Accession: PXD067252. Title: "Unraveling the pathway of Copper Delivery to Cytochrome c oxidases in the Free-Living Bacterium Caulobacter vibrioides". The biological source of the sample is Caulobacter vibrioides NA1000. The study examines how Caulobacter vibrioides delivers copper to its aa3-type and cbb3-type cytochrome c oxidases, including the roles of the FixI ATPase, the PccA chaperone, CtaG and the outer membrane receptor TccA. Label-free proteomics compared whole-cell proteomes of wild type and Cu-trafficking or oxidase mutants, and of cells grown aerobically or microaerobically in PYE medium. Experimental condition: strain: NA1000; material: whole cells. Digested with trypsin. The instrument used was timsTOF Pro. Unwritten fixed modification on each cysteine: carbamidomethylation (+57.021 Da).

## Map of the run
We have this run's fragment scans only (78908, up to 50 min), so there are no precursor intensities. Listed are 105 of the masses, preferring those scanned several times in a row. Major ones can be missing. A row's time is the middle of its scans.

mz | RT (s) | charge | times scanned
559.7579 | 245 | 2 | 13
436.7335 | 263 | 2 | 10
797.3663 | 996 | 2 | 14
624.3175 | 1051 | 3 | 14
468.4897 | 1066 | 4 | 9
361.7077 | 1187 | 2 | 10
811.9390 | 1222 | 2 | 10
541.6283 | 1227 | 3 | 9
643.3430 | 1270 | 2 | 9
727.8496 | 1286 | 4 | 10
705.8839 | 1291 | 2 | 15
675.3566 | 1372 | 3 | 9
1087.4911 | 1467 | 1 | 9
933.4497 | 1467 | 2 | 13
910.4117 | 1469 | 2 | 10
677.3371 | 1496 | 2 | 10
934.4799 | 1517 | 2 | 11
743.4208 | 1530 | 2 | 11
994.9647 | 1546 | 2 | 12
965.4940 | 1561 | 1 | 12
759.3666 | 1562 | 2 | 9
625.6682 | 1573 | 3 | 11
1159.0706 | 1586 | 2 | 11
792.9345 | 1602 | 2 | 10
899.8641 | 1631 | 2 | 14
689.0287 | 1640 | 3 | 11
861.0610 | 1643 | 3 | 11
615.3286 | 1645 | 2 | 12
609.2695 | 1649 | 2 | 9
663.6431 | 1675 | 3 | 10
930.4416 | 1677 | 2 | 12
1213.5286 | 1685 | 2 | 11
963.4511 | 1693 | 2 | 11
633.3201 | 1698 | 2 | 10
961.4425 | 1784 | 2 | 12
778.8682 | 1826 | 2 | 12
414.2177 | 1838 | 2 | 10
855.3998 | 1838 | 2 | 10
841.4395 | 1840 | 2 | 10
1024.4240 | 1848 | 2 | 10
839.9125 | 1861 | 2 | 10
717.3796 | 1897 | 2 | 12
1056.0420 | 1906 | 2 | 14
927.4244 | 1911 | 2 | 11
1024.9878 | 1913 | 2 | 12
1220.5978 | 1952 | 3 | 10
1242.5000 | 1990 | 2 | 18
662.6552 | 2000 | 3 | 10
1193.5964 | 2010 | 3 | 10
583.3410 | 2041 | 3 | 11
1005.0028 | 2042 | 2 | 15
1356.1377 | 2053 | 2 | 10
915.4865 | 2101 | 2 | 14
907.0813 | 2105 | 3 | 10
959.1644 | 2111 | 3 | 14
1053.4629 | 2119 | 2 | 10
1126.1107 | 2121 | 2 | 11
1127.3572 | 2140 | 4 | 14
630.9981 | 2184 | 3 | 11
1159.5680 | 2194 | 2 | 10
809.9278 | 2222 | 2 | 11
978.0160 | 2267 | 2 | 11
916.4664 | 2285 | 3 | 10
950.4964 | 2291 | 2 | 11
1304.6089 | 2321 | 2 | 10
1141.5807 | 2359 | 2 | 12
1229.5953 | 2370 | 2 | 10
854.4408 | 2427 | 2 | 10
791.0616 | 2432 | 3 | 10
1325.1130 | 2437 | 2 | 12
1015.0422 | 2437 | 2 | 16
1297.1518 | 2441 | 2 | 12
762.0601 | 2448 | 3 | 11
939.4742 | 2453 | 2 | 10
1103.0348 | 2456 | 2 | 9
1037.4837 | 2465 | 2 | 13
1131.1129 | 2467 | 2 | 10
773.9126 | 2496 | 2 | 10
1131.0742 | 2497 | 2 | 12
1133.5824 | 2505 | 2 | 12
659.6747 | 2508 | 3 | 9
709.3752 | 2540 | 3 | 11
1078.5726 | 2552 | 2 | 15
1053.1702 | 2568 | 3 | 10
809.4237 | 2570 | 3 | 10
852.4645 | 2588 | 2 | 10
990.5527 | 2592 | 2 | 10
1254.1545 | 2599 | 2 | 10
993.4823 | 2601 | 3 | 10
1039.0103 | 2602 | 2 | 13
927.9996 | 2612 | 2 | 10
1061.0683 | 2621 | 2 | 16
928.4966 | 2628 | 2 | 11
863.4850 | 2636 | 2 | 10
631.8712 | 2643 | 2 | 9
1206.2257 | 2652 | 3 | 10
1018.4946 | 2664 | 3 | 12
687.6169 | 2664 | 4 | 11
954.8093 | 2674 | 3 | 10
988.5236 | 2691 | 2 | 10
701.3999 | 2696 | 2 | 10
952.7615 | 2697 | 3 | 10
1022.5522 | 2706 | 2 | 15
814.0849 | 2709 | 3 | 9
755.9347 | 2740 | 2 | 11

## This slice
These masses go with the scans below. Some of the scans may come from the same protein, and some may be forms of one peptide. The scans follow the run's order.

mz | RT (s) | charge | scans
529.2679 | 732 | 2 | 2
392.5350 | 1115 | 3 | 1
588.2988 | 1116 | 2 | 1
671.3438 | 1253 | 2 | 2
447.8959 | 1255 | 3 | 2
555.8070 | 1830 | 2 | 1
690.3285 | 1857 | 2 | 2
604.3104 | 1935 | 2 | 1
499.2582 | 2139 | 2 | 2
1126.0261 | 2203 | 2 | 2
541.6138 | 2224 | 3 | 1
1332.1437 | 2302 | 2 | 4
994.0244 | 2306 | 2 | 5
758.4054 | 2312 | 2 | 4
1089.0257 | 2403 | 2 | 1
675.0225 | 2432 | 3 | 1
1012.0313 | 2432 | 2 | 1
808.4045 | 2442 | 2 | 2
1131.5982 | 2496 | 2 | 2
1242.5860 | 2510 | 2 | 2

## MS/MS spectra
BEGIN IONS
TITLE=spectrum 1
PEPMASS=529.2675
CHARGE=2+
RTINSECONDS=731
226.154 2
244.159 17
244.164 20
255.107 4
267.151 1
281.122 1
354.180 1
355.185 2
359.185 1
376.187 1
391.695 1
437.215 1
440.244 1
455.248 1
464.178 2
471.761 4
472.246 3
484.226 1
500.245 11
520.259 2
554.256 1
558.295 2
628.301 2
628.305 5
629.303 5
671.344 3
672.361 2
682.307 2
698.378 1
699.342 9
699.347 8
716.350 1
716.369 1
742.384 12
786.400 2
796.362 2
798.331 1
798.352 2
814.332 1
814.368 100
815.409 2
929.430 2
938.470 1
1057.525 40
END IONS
Peptide matches:
- DRVEAGADPK	99%
Fragment assignments: y2 244.164 | y8 786.400 | b4 500.245 | b6 628.305 | b7 699.342 | b8 814.368 | y2-H2O 226.154 | b2-NH3 255.107 | b3-NH3 354.180 | b5-NH3 554.256 | b8-H2O 796.362 | a7 671.344 | parent-H2O++ 520.259 | parent 1057.525

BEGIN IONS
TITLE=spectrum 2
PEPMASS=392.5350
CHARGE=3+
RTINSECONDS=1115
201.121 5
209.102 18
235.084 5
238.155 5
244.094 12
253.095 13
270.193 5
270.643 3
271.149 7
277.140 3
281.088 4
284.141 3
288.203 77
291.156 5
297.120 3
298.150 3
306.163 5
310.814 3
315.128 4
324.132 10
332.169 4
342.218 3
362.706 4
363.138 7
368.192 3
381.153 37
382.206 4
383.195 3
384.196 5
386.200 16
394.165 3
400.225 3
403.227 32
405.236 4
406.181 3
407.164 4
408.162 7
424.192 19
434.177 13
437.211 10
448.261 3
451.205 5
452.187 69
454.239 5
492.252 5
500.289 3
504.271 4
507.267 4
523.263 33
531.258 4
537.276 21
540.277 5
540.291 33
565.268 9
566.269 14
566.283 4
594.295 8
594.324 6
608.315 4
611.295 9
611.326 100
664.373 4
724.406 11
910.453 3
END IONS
Peptide matches:
- HAGDAIAHDLR	99%
Fragment assignments: y2 288.203 | y3 403.227 | y4 540.291 | y4++ 270.643 | y5 611.326 | y5++ 306.163 | y6 724.406 | y6++ 362.706 | y8 910.453 | b2 209.102 | b4 381.153 | b5 452.187 | b6 565.268 | y2-H2O 270.193 | y3-NH3 386.200 | y4-NH3 523.263 | y5-NH3 594.295 | b4-H2O 363.138 | b5-H2O 434.177 | a5 424.192 | a6 537.276 | int(AGD) 244.094 | int(AGDA) 315.128 | int(IAHD) 437.211

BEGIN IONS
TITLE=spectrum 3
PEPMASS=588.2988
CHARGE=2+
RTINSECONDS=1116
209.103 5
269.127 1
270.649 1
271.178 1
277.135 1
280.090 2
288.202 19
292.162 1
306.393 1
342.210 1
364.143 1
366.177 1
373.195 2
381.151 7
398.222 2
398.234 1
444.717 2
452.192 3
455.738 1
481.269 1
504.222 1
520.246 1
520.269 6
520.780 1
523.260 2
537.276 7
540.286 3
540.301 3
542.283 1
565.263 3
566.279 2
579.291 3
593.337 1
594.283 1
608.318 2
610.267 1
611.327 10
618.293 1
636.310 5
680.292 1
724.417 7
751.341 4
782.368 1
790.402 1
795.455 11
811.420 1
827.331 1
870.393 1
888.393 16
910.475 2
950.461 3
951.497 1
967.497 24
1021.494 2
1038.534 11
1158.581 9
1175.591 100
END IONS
The same neutral mass as scan 2, in a different charge state and at about the same time. The peaks in common include that scan's b2, b4, b5, b6, y2, y4, y5 and y6.
Peptide matches:
- HAGDAIAHDLR	99%
Fragment assignments: y2 288.202 | y4 540.286 | y5 611.327 | y6 724.417 | y7 795.455 | y7++ 398.222 | y8 910.475 | y8++ 455.738 | y9 967.497 | y10 1038.534 | b2 209.103 | b4 381.151 | b5 452.192 | b6 565.263 | b7 636.310 | b9 888.393 | y2-NH3 271.178 | y4-NH3 523.260 | y9-NH3 950.461 | y10-NH3 1021.494 | b7-H2O 618.293 | b9-H2O 870.393 | a6 537.276 | a7 608.318 | parent-H2O++ 579.291 | parent 1175.591 | int(HDL) 366.177

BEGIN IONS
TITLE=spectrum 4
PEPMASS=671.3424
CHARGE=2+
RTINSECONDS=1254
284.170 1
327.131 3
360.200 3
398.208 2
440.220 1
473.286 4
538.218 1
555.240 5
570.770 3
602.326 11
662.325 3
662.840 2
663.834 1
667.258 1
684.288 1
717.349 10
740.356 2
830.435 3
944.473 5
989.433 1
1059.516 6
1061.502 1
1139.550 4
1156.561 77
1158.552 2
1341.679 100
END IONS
Peptide matches:
- GKPDNLDEIGQR	99%
Fragment assignments: y3 360.200 | y4 473.286 | y5 602.326 | y6 717.349 | y7 830.435 | y8 944.473 | y9 1059.516 | y10 1156.561 | b4 398.208 | b7 740.356 | y10-NH3 1139.550 | parent-H2O++ 662.325 | parent-NH3++ 662.840 | parent 1341.679 | int(PDN) 327.131 | int(PDNLD) 555.240 | int(PDNLDE) 684.288

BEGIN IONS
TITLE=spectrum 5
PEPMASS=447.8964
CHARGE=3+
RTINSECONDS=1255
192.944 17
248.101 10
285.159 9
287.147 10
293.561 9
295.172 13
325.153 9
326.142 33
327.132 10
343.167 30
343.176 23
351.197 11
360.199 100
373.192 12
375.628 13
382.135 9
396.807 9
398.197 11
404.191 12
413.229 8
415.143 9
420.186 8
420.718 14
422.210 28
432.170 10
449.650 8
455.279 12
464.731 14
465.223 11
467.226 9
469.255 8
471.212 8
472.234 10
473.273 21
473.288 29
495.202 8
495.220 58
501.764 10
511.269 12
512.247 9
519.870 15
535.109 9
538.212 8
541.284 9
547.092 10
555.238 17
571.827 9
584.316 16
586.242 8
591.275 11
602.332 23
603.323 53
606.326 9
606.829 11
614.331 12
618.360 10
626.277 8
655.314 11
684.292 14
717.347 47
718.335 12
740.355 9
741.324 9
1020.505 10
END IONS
The same neutral mass as scan 4, at another charge and at about the same time. The peaks in common include scan 4's b7, y3, y4, y5 and y6.
Peptide matches:
- GKPDNLDEIGQR	99%
Fragment assignments: y3 360.199 | y4 473.288 | y5 602.332 | y6 717.347 | b4 398.197 | b5 512.247 | b7 740.355 | y3-NH3 343.176 | y5-H2O 584.316 | b5-NH3 495.220 | int(PDN) 327.132 | int(PDNLD) 555.238

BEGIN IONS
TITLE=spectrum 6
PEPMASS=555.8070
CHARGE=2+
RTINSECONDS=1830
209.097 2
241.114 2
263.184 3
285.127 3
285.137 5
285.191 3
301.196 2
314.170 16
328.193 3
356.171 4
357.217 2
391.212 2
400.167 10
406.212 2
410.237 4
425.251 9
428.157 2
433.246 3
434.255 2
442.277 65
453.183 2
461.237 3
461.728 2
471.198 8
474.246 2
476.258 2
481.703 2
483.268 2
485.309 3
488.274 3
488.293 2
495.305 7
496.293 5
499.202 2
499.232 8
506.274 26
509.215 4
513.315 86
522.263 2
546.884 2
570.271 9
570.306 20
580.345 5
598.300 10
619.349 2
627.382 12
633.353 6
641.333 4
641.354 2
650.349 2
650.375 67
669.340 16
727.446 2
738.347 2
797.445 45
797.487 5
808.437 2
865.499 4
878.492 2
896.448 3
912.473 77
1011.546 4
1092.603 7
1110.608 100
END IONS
Peptide matches:
- VVDFHAPGLR	99%
Fragment assignments: y4 442.277 | y5 513.315 | y6 650.375 | y7 797.445 | y8 912.473 | y9 1011.546 | y9++ 506.274 | b3 314.170 | b4 461.237 | b5 598.300 | b6 669.340 | y4-NH3 425.251 | y5-NH3 496.293 | y6-NH3 633.353 | a4 433.246 | a5 570.306 | parent 1110.608 | int(FH) 285.137 | int(FHA) 356.171 | int(DFHA) 471.198 | int(VDFH) 499.232

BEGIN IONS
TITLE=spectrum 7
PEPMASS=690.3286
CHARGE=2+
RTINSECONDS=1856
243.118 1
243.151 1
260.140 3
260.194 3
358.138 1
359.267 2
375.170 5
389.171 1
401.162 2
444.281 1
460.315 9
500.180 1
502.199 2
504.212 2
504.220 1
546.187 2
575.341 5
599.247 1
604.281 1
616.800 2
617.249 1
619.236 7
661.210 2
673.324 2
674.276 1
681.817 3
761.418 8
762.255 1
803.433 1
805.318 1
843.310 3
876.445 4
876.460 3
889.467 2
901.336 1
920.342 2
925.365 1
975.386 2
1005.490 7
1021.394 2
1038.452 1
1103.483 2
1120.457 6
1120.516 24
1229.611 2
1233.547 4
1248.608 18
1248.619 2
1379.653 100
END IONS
Peptide matches:
- MKDEDWDTVIK	99%
Fragment assignments: y2 260.194 | y3 359.267 | y4 460.315 | y5 575.341 | y6 761.418 | y7 876.445 | y8 1005.490 | y9 1120.516 | y10 1248.608 | b2 260.140 | b3 375.170 | b4 504.212 | b5 619.236 | b6 805.318 | b7 920.342 | b8 1021.394 | b9 1120.457 | b10 1233.547 | y9-NH3 1103.483 | b2-NH3 243.118 | b3-NH3 358.138 | b8-H2O++ 502.199 | parent-NH3++ 681.817 | parent 1379.653 | int(DEDW) 546.187

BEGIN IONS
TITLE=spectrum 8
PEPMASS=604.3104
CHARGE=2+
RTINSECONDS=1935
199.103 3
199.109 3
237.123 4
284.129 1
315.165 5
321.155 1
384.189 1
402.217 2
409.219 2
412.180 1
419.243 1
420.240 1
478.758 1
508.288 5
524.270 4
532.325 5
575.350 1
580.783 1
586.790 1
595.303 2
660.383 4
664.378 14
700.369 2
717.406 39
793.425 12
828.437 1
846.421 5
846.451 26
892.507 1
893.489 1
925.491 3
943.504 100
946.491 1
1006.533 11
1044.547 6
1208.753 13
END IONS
Peptide matches:
- YTPEGGAIMLR	99%
Fragment assignments: y3 419.243 | y4 532.325 | y6 660.383 | y7 717.406 | y8 846.451 | y9 943.504 | y10 1044.547 | y3-NH3 402.217 | y8-H2O 828.437 | y9-H2O 925.491 | a2 237.123 | parent-H2O++ 595.303 | int(TP) 199.109 | int(PEGGA) 412.180
Likely co-fragmented peptide: TVNVEGVVAYR, charge 2, m/z 603.83; its peaks: b3 315.165 | y3 409.219 | y4 508.288 | y6 664.378 | y9 1006.533

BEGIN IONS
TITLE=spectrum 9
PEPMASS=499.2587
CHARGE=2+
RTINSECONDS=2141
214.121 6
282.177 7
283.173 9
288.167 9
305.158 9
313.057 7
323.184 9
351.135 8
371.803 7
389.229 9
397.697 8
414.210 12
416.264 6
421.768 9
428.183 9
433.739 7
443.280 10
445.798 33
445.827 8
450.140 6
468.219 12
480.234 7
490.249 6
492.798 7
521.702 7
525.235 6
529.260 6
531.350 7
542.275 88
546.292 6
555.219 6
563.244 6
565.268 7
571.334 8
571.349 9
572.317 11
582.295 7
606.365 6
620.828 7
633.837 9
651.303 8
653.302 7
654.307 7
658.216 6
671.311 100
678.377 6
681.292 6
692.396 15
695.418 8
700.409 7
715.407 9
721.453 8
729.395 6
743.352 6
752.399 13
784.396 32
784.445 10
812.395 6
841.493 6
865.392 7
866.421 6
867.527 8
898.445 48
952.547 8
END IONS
Peptide matches:
- VNLEGYFR	99%
Fragment assignments: y4 542.275 | y5 671.311 | y6 784.396 | y7 898.445 | b2 214.121 | y2-NH3 305.158 | y3-NH3 468.219 | y5-H2O 653.302 | parent-H2O++ 490.249

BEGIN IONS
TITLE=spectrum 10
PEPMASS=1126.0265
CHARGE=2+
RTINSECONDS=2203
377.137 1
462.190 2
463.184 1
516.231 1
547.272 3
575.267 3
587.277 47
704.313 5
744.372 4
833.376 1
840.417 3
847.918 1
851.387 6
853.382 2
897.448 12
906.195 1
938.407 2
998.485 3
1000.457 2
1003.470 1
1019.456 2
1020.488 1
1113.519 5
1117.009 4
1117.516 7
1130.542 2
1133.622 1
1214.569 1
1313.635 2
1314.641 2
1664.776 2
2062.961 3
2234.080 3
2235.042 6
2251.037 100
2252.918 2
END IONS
Peptide matches:
- TSSGELEFSVTDTGPGVPEADR	99%
Fragment assignments: y5 587.277 | y8 840.417 | y9 897.448 | y10 998.485 | y11 1113.519 | y12 1214.569 | y13 1313.635 | y20 2062.961 | b5 462.190 | b6 575.267 | b7 704.313 | b8 851.387 | b9 938.407 | b17 1664.776 | b8-H2O 833.376 | b10-H2O 1019.456 | a6 547.272 | parent-H2O++ 1117.009 | parent-NH3++ 1117.516 | parent 2251.037 | y13 isotope 1314.641

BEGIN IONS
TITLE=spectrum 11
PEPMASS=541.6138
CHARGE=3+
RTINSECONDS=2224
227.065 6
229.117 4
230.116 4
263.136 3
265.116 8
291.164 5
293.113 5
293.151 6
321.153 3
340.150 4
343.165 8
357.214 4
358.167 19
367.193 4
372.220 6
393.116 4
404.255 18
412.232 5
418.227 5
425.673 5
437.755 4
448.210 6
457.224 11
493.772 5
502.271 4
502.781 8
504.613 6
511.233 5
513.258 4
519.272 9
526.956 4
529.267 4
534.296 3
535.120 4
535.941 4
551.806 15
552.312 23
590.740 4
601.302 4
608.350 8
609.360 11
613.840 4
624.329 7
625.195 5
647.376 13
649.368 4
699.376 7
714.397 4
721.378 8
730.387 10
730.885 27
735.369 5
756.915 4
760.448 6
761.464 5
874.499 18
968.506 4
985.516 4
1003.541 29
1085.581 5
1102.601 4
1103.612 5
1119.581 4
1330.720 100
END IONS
Peptide matches:
- YEDIVENLKDLGSK	99%
Fragment assignments: y3 291.164 | y4 404.255 | y5 519.272 | y6 647.376 | y7 760.448 | y8 874.499 | y8++ 437.755 | y9 1003.541 | y9++ 502.271 | y10 1102.601 | y10++ 551.806 | y11++ 608.350 | y12 1330.720 | y13++ 730.387 | b2 293.113 | y7-NH3++ 372.220 | y9-H2O 985.516 | y10-NH3 1085.581 | y13-H2O++ 721.378 | b10-H2O++ 601.302 | a2 265.116 | parent-NH3+++ 535.941 | int(DI) 229.117 | int(LKD) 357.214

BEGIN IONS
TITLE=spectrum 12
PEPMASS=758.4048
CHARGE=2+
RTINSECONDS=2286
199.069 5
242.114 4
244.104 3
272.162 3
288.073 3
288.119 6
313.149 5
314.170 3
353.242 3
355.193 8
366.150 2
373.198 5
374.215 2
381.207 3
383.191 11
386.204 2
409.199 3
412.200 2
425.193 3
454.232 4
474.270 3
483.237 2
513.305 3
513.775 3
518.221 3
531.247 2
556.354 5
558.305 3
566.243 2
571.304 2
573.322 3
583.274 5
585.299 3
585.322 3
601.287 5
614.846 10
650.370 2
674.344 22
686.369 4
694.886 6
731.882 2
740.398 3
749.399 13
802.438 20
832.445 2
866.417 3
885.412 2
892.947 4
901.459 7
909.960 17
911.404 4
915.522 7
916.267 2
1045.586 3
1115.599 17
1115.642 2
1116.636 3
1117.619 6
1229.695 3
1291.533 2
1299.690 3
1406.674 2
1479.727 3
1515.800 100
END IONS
Peptide matches:
- ESALAELKAELGER	99%
Fragment assignments: y4 474.270 | y6 674.344 | y7 802.438 | y8 915.522 | y10 1115.599 | y10++ 558.305 | y11++ 614.846 | y12++ 650.370 | b3 288.119 | b6 601.287 | y5-H2O 585.299 | y9-H2O++ 513.775 | b2-H2O 199.069 | b4-H2O 383.191 | b5-H2O 454.232 | b6-H2O 583.274 | parent-H2O++ 749.399 | parent 1515.800 | int(SAL) 272.162 | int(LAE) 314.170

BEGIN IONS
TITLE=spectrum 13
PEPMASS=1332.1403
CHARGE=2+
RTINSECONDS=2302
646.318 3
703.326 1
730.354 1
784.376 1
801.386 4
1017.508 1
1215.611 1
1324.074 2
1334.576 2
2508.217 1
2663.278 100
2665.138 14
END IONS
Peptide matches:
- GVTVNCVAPGFIASPM(+15.99)TDALNEQQK	60%
- other	40%
Fragment assignments: y5 646.318 | b7 730.354 | b8 801.386 | b12 1215.611 | b8-NH3 784.376 | parent 2663.278

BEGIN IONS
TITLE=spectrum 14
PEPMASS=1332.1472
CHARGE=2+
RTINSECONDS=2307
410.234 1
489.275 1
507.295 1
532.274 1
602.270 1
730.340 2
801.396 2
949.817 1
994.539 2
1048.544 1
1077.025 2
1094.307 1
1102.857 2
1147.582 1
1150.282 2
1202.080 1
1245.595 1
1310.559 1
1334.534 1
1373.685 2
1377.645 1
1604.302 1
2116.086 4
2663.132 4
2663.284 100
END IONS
Peptide matches:
- GVTVNCVAPGFIASPM(+15.99)TDALNEQQK	60%
- other	40%
Fragment assignments: y4 532.274 | y12 1377.645 | b8 801.396 | b14 1373.685 | y23-NH3++ 1245.595 | parent 2663.284

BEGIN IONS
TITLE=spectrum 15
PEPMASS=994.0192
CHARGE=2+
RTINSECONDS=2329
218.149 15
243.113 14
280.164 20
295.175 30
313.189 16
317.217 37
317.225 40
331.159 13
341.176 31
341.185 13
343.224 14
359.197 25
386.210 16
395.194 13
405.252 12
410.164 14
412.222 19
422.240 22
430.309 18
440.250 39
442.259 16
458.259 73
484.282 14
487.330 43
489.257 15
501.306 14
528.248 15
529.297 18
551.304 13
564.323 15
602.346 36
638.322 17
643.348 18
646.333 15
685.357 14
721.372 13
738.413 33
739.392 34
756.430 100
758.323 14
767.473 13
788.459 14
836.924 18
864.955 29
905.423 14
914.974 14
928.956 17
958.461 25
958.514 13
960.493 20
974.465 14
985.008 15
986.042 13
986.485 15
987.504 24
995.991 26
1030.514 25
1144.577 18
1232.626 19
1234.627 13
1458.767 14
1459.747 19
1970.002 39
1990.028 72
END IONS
Peptide matches:
- ASTVVANLSDAEQVDGLVAK	99%
Fragment assignments: y2 218.149 | y3 317.217 | y4 430.309 | y5 487.330 | y6 602.346 | y9 958.514 | y11 1144.577 | y14 1458.767 | y18++ 914.974 | b4 359.197 | b5 458.259 | b6 529.297 | b7 643.348 | b8 756.430 | y14-NH3++ 721.372 | b4-H2O 341.185 | b5-H2O 440.250 | b8-H2O 738.413 | b8-NH3 739.392 | parent-H2O++ 985.008

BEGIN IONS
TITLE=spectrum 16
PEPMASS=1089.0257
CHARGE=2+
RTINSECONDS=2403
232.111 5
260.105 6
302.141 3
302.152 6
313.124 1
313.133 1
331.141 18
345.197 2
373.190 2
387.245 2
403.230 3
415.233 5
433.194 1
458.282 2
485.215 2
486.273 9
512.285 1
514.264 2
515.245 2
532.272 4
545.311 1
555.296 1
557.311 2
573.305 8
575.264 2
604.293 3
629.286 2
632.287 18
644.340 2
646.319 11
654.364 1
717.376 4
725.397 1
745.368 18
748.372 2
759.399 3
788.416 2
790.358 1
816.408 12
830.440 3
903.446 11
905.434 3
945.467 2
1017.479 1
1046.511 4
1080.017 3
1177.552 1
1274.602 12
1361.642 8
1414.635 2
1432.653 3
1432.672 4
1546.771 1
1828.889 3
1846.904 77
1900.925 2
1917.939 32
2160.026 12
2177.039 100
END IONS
Peptide matches:
- CVAPGFIASPMTDALNEQQK	99%
Fragment assignments: y3 403.230 | y4 532.272 | y5 646.319 | y6 759.399 | y7 830.440 | y8 945.467 | y9 1046.511 | y10 1177.552 | y11 1274.602 | y12 1361.642 | y13 1432.672 | y17 1846.904 | y18 1917.939 | b2 260.105 | b3 331.141 | b5 485.215 | b6 632.287 | b7 745.368 | b8 816.408 | b9 903.446 | y4-H2O 514.264 | y4-NH3 515.245 | y5-NH3 629.286 | y17-H2O 1828.889 | y18-NH3 1900.925 | b3-H2O 313.133 | a2 232.111 | a6 604.293 | a7 717.376 | a8 788.416 | parent-H2O++ 1080.017 | parent 2177.039 | int(PGF) 302.152 | int(PGFI) 415.233 | int(PGFIA) 486.273 | int(PGFIAS) 573.305

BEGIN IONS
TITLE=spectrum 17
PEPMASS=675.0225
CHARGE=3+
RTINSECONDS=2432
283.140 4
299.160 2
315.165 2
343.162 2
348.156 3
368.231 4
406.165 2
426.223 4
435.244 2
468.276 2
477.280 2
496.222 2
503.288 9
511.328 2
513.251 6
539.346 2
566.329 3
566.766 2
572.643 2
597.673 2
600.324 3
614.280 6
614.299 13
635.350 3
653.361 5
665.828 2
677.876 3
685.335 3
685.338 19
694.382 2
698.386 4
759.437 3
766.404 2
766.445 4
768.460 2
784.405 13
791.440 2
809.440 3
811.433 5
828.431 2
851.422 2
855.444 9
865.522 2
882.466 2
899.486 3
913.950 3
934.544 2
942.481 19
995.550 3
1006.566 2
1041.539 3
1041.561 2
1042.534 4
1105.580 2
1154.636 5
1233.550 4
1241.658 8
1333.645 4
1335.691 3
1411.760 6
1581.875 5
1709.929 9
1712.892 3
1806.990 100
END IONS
Peptide matches:
- SEPGAGLGLSLVSAVATSHGGR	99%
Fragment assignments: y4 426.223 | y5 513.251 | y6 614.299 | y7 685.338 | y8 784.405 | y9 855.444 | y10 942.481 | y11 1041.539 | y12 1154.636 | y13 1241.658 | y14++ 677.876 | y15 1411.760 | y17 1581.875 | y17++ 791.440 | y19 1709.929 | y20 1806.990 | y5-NH3 496.222 | y8-H2O 766.404 | b10-H2O 851.422 | int(PGAG) 283.140

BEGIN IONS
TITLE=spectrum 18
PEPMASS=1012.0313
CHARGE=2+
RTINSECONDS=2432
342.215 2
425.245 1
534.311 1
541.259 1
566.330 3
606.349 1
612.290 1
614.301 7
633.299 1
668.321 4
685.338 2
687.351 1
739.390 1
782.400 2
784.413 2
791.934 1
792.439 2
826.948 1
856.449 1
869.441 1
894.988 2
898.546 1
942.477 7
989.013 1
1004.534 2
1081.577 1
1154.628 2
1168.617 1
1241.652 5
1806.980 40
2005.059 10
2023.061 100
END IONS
The same neutral mass as scan 17, at another charge and at about the same time. Recurring here: that scan's y6, y7, y8, y10, y12, y13 and y20.
Peptide matches:
- SEPGAGLGLSLVSAVATSHGGR	90%
Fragment assignments: y6 614.301 | y7 685.338 | y8 784.413 | y10 942.477 | y12 1154.628 | y13 1241.652 | y18++ 826.948 | y20 1806.980 | b7 612.290 | b9 782.400 | b10 869.441 | b12 1081.577 | b13 1168.617 | y7-NH3 668.321 | y20-H2O++ 894.988 | parent 2023.061

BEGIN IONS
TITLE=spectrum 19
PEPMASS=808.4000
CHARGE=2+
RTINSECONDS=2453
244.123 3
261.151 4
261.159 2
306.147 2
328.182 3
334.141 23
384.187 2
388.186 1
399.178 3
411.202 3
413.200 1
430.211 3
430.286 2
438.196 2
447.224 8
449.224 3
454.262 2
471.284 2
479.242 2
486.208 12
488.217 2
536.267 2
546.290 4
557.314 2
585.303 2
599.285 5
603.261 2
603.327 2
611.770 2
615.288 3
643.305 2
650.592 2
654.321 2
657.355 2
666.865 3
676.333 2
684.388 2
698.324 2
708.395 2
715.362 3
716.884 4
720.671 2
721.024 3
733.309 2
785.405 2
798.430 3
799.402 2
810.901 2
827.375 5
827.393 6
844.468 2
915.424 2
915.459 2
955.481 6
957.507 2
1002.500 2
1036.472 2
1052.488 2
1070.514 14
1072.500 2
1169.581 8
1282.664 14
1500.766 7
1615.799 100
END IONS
Peptide matches:
- DAFLVDKPMISWGH	99%
Fragment assignments: y3 399.178 | y4 486.208 | y5 599.285 | y7 827.393 | y8 955.481 | y9 1070.514 | y10 1169.581 | y10++ 585.303 | y11 1282.664 | y12++ 715.362 | y13 1500.766 | b3 334.141 | b4 447.224 | b5 546.290 | y9-H2O 1052.488 | b6-H2O 643.305 | a3 306.147 | parent-H2O++ 799.402 | parent 1615.799

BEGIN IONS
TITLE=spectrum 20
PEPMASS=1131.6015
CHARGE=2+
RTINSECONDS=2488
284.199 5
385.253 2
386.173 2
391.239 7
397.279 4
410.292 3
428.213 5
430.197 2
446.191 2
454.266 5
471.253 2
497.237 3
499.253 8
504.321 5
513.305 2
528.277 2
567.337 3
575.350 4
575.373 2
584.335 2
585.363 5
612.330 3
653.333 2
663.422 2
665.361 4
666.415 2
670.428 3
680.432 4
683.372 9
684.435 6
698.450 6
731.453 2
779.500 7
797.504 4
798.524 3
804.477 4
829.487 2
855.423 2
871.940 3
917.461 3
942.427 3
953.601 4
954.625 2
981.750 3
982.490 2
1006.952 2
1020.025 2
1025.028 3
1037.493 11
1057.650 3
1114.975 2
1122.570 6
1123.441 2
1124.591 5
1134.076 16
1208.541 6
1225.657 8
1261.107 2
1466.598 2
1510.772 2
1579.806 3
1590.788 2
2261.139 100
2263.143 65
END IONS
Peptide matches: unidentified

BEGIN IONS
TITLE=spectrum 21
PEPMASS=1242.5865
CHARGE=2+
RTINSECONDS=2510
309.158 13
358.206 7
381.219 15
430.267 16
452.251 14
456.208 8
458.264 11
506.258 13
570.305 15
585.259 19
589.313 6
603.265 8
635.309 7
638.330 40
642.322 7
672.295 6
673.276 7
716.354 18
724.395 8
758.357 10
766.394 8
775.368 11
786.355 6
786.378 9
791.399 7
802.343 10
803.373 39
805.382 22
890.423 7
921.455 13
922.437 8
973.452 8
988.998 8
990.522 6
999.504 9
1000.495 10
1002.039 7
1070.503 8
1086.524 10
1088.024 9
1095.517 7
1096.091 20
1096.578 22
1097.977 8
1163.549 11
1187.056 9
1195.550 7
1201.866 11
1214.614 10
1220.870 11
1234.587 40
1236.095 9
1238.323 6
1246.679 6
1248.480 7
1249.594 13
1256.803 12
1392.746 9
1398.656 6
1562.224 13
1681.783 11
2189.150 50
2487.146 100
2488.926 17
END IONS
Peptide matches:
- ISGSIEESPVSGFTGDGPEWASFK	90%
Fragment assignments: y3 381.219 | y4 452.251 | y5 638.330 | y8 921.455 | y13 1398.656 | y16 1681.783 | y20++ 1070.503 | b5 458.264 | b7 716.354 | b8 803.373 | b10 999.504 | b11 1086.524 | a5 430.267

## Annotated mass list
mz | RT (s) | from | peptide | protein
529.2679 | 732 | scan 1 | DRVEAGADPK | Sulfotransferase family protein (A0A0H3C5R1)
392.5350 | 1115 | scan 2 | HAGDAIAHDLR | histidine kinase (A0A0H3CAU7)
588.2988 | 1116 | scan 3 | HAGDAIAHDLR | histidine kinase (A0A0H3CAU7)
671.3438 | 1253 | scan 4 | GKPDNLDEIGQR | Sulfotransferase family protein (A0A0H3C5R1)
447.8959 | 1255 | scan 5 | GKPDNLDEIGQR | Sulfotransferase family protein (A0A0H3C5R1)
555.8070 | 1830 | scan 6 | VVDFHAPGLR | Sulfotransferase family protein (A0A0H3C5R1)
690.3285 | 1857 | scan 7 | MKDEDWDTVIK | 3-oxoacyl-[acyl-carrier-protein] reductase (A0A0H3C8Q3)
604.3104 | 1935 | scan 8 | YTPEGGAIMLR | histidine kinase (A0A0H3CAU7)
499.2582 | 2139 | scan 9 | VNLEGYFR | 3-oxoacyl-[acyl-carrier-protein] reductase (A0A0H3C8Q3)
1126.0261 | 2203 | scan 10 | TSSGELEFSVTDTGPGVPEADR | histidine kinase (A0A0H3CAU7)
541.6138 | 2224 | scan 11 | YEDIVENLKDLGSK | Sulfotransferase family protein (A0A0H3C5R1)
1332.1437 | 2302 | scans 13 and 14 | GVTVNCVAPGFIASPM(+15.99)TDALNEQQK (uncertain) | 3-oxoacyl-[acyl-carrier-protein] reductase (A0A0H3C8Q3), if the peptide is right
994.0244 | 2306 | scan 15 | ASTVVANLSDAEQVDGLVAK | 3-oxoacyl-[acyl-carrier-protein] reductase (A0A0H3C8Q3)
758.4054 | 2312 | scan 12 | ESALAELKAELGER | 3-oxoacyl-[acyl-carrier-protein] reductase (A0A0H3C8Q3)
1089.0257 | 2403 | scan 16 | CVAPGFIASPMTDALNEQQK | 3-oxoacyl-[acyl-carrier-protein] reductase (A0A0H3C8Q3)
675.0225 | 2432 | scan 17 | SEPGAGLGLSLVSAVATSHGGR | histidine kinase (A0A0H3CAU7)
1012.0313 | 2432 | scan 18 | SEPGAGLGLSLVSAVATSHGGR | histidine kinase (A0A0H3CAU7)
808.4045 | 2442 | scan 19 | DAFLVDKPMISWGH | Sulfotransferase family protein (A0A0H3C5R1)
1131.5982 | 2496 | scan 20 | unassigned | -
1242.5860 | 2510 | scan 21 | ISGSIEESPVSGFTGDGPEWASFK | histidine kinase (A0A0H3CAU7)

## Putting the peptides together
- Scans 1, 4, 5, 6, 11 and 19: 5 peptides of Sulfotransferase family protein (CCNA_01156, A0A0H3C5R1). These scans cover residues 7-18, 70-83, 175-188, 211-220 and 246-255 of its 261 residues.
- Scans 2, 3, 8, 10, 17, 18 and 21: 5 peptides of histidine kinase (CCNA_02842, A0A0H3CAU7). These scans cover residues 94-117, 242-252, 370-380, 384-405 and 420-441 of its 468 residues.
- Scans 7, 9, 12, 15 and 16: 5 peptides of 3-oxoacyl-[acyl-carrier-protein] reductase (CCNA_01747, A0A0H3C8Q3). These scans cover residues 40-73, 100-118 and 180-199 of its 246 residues. Scans 13 and 14 may belong here too.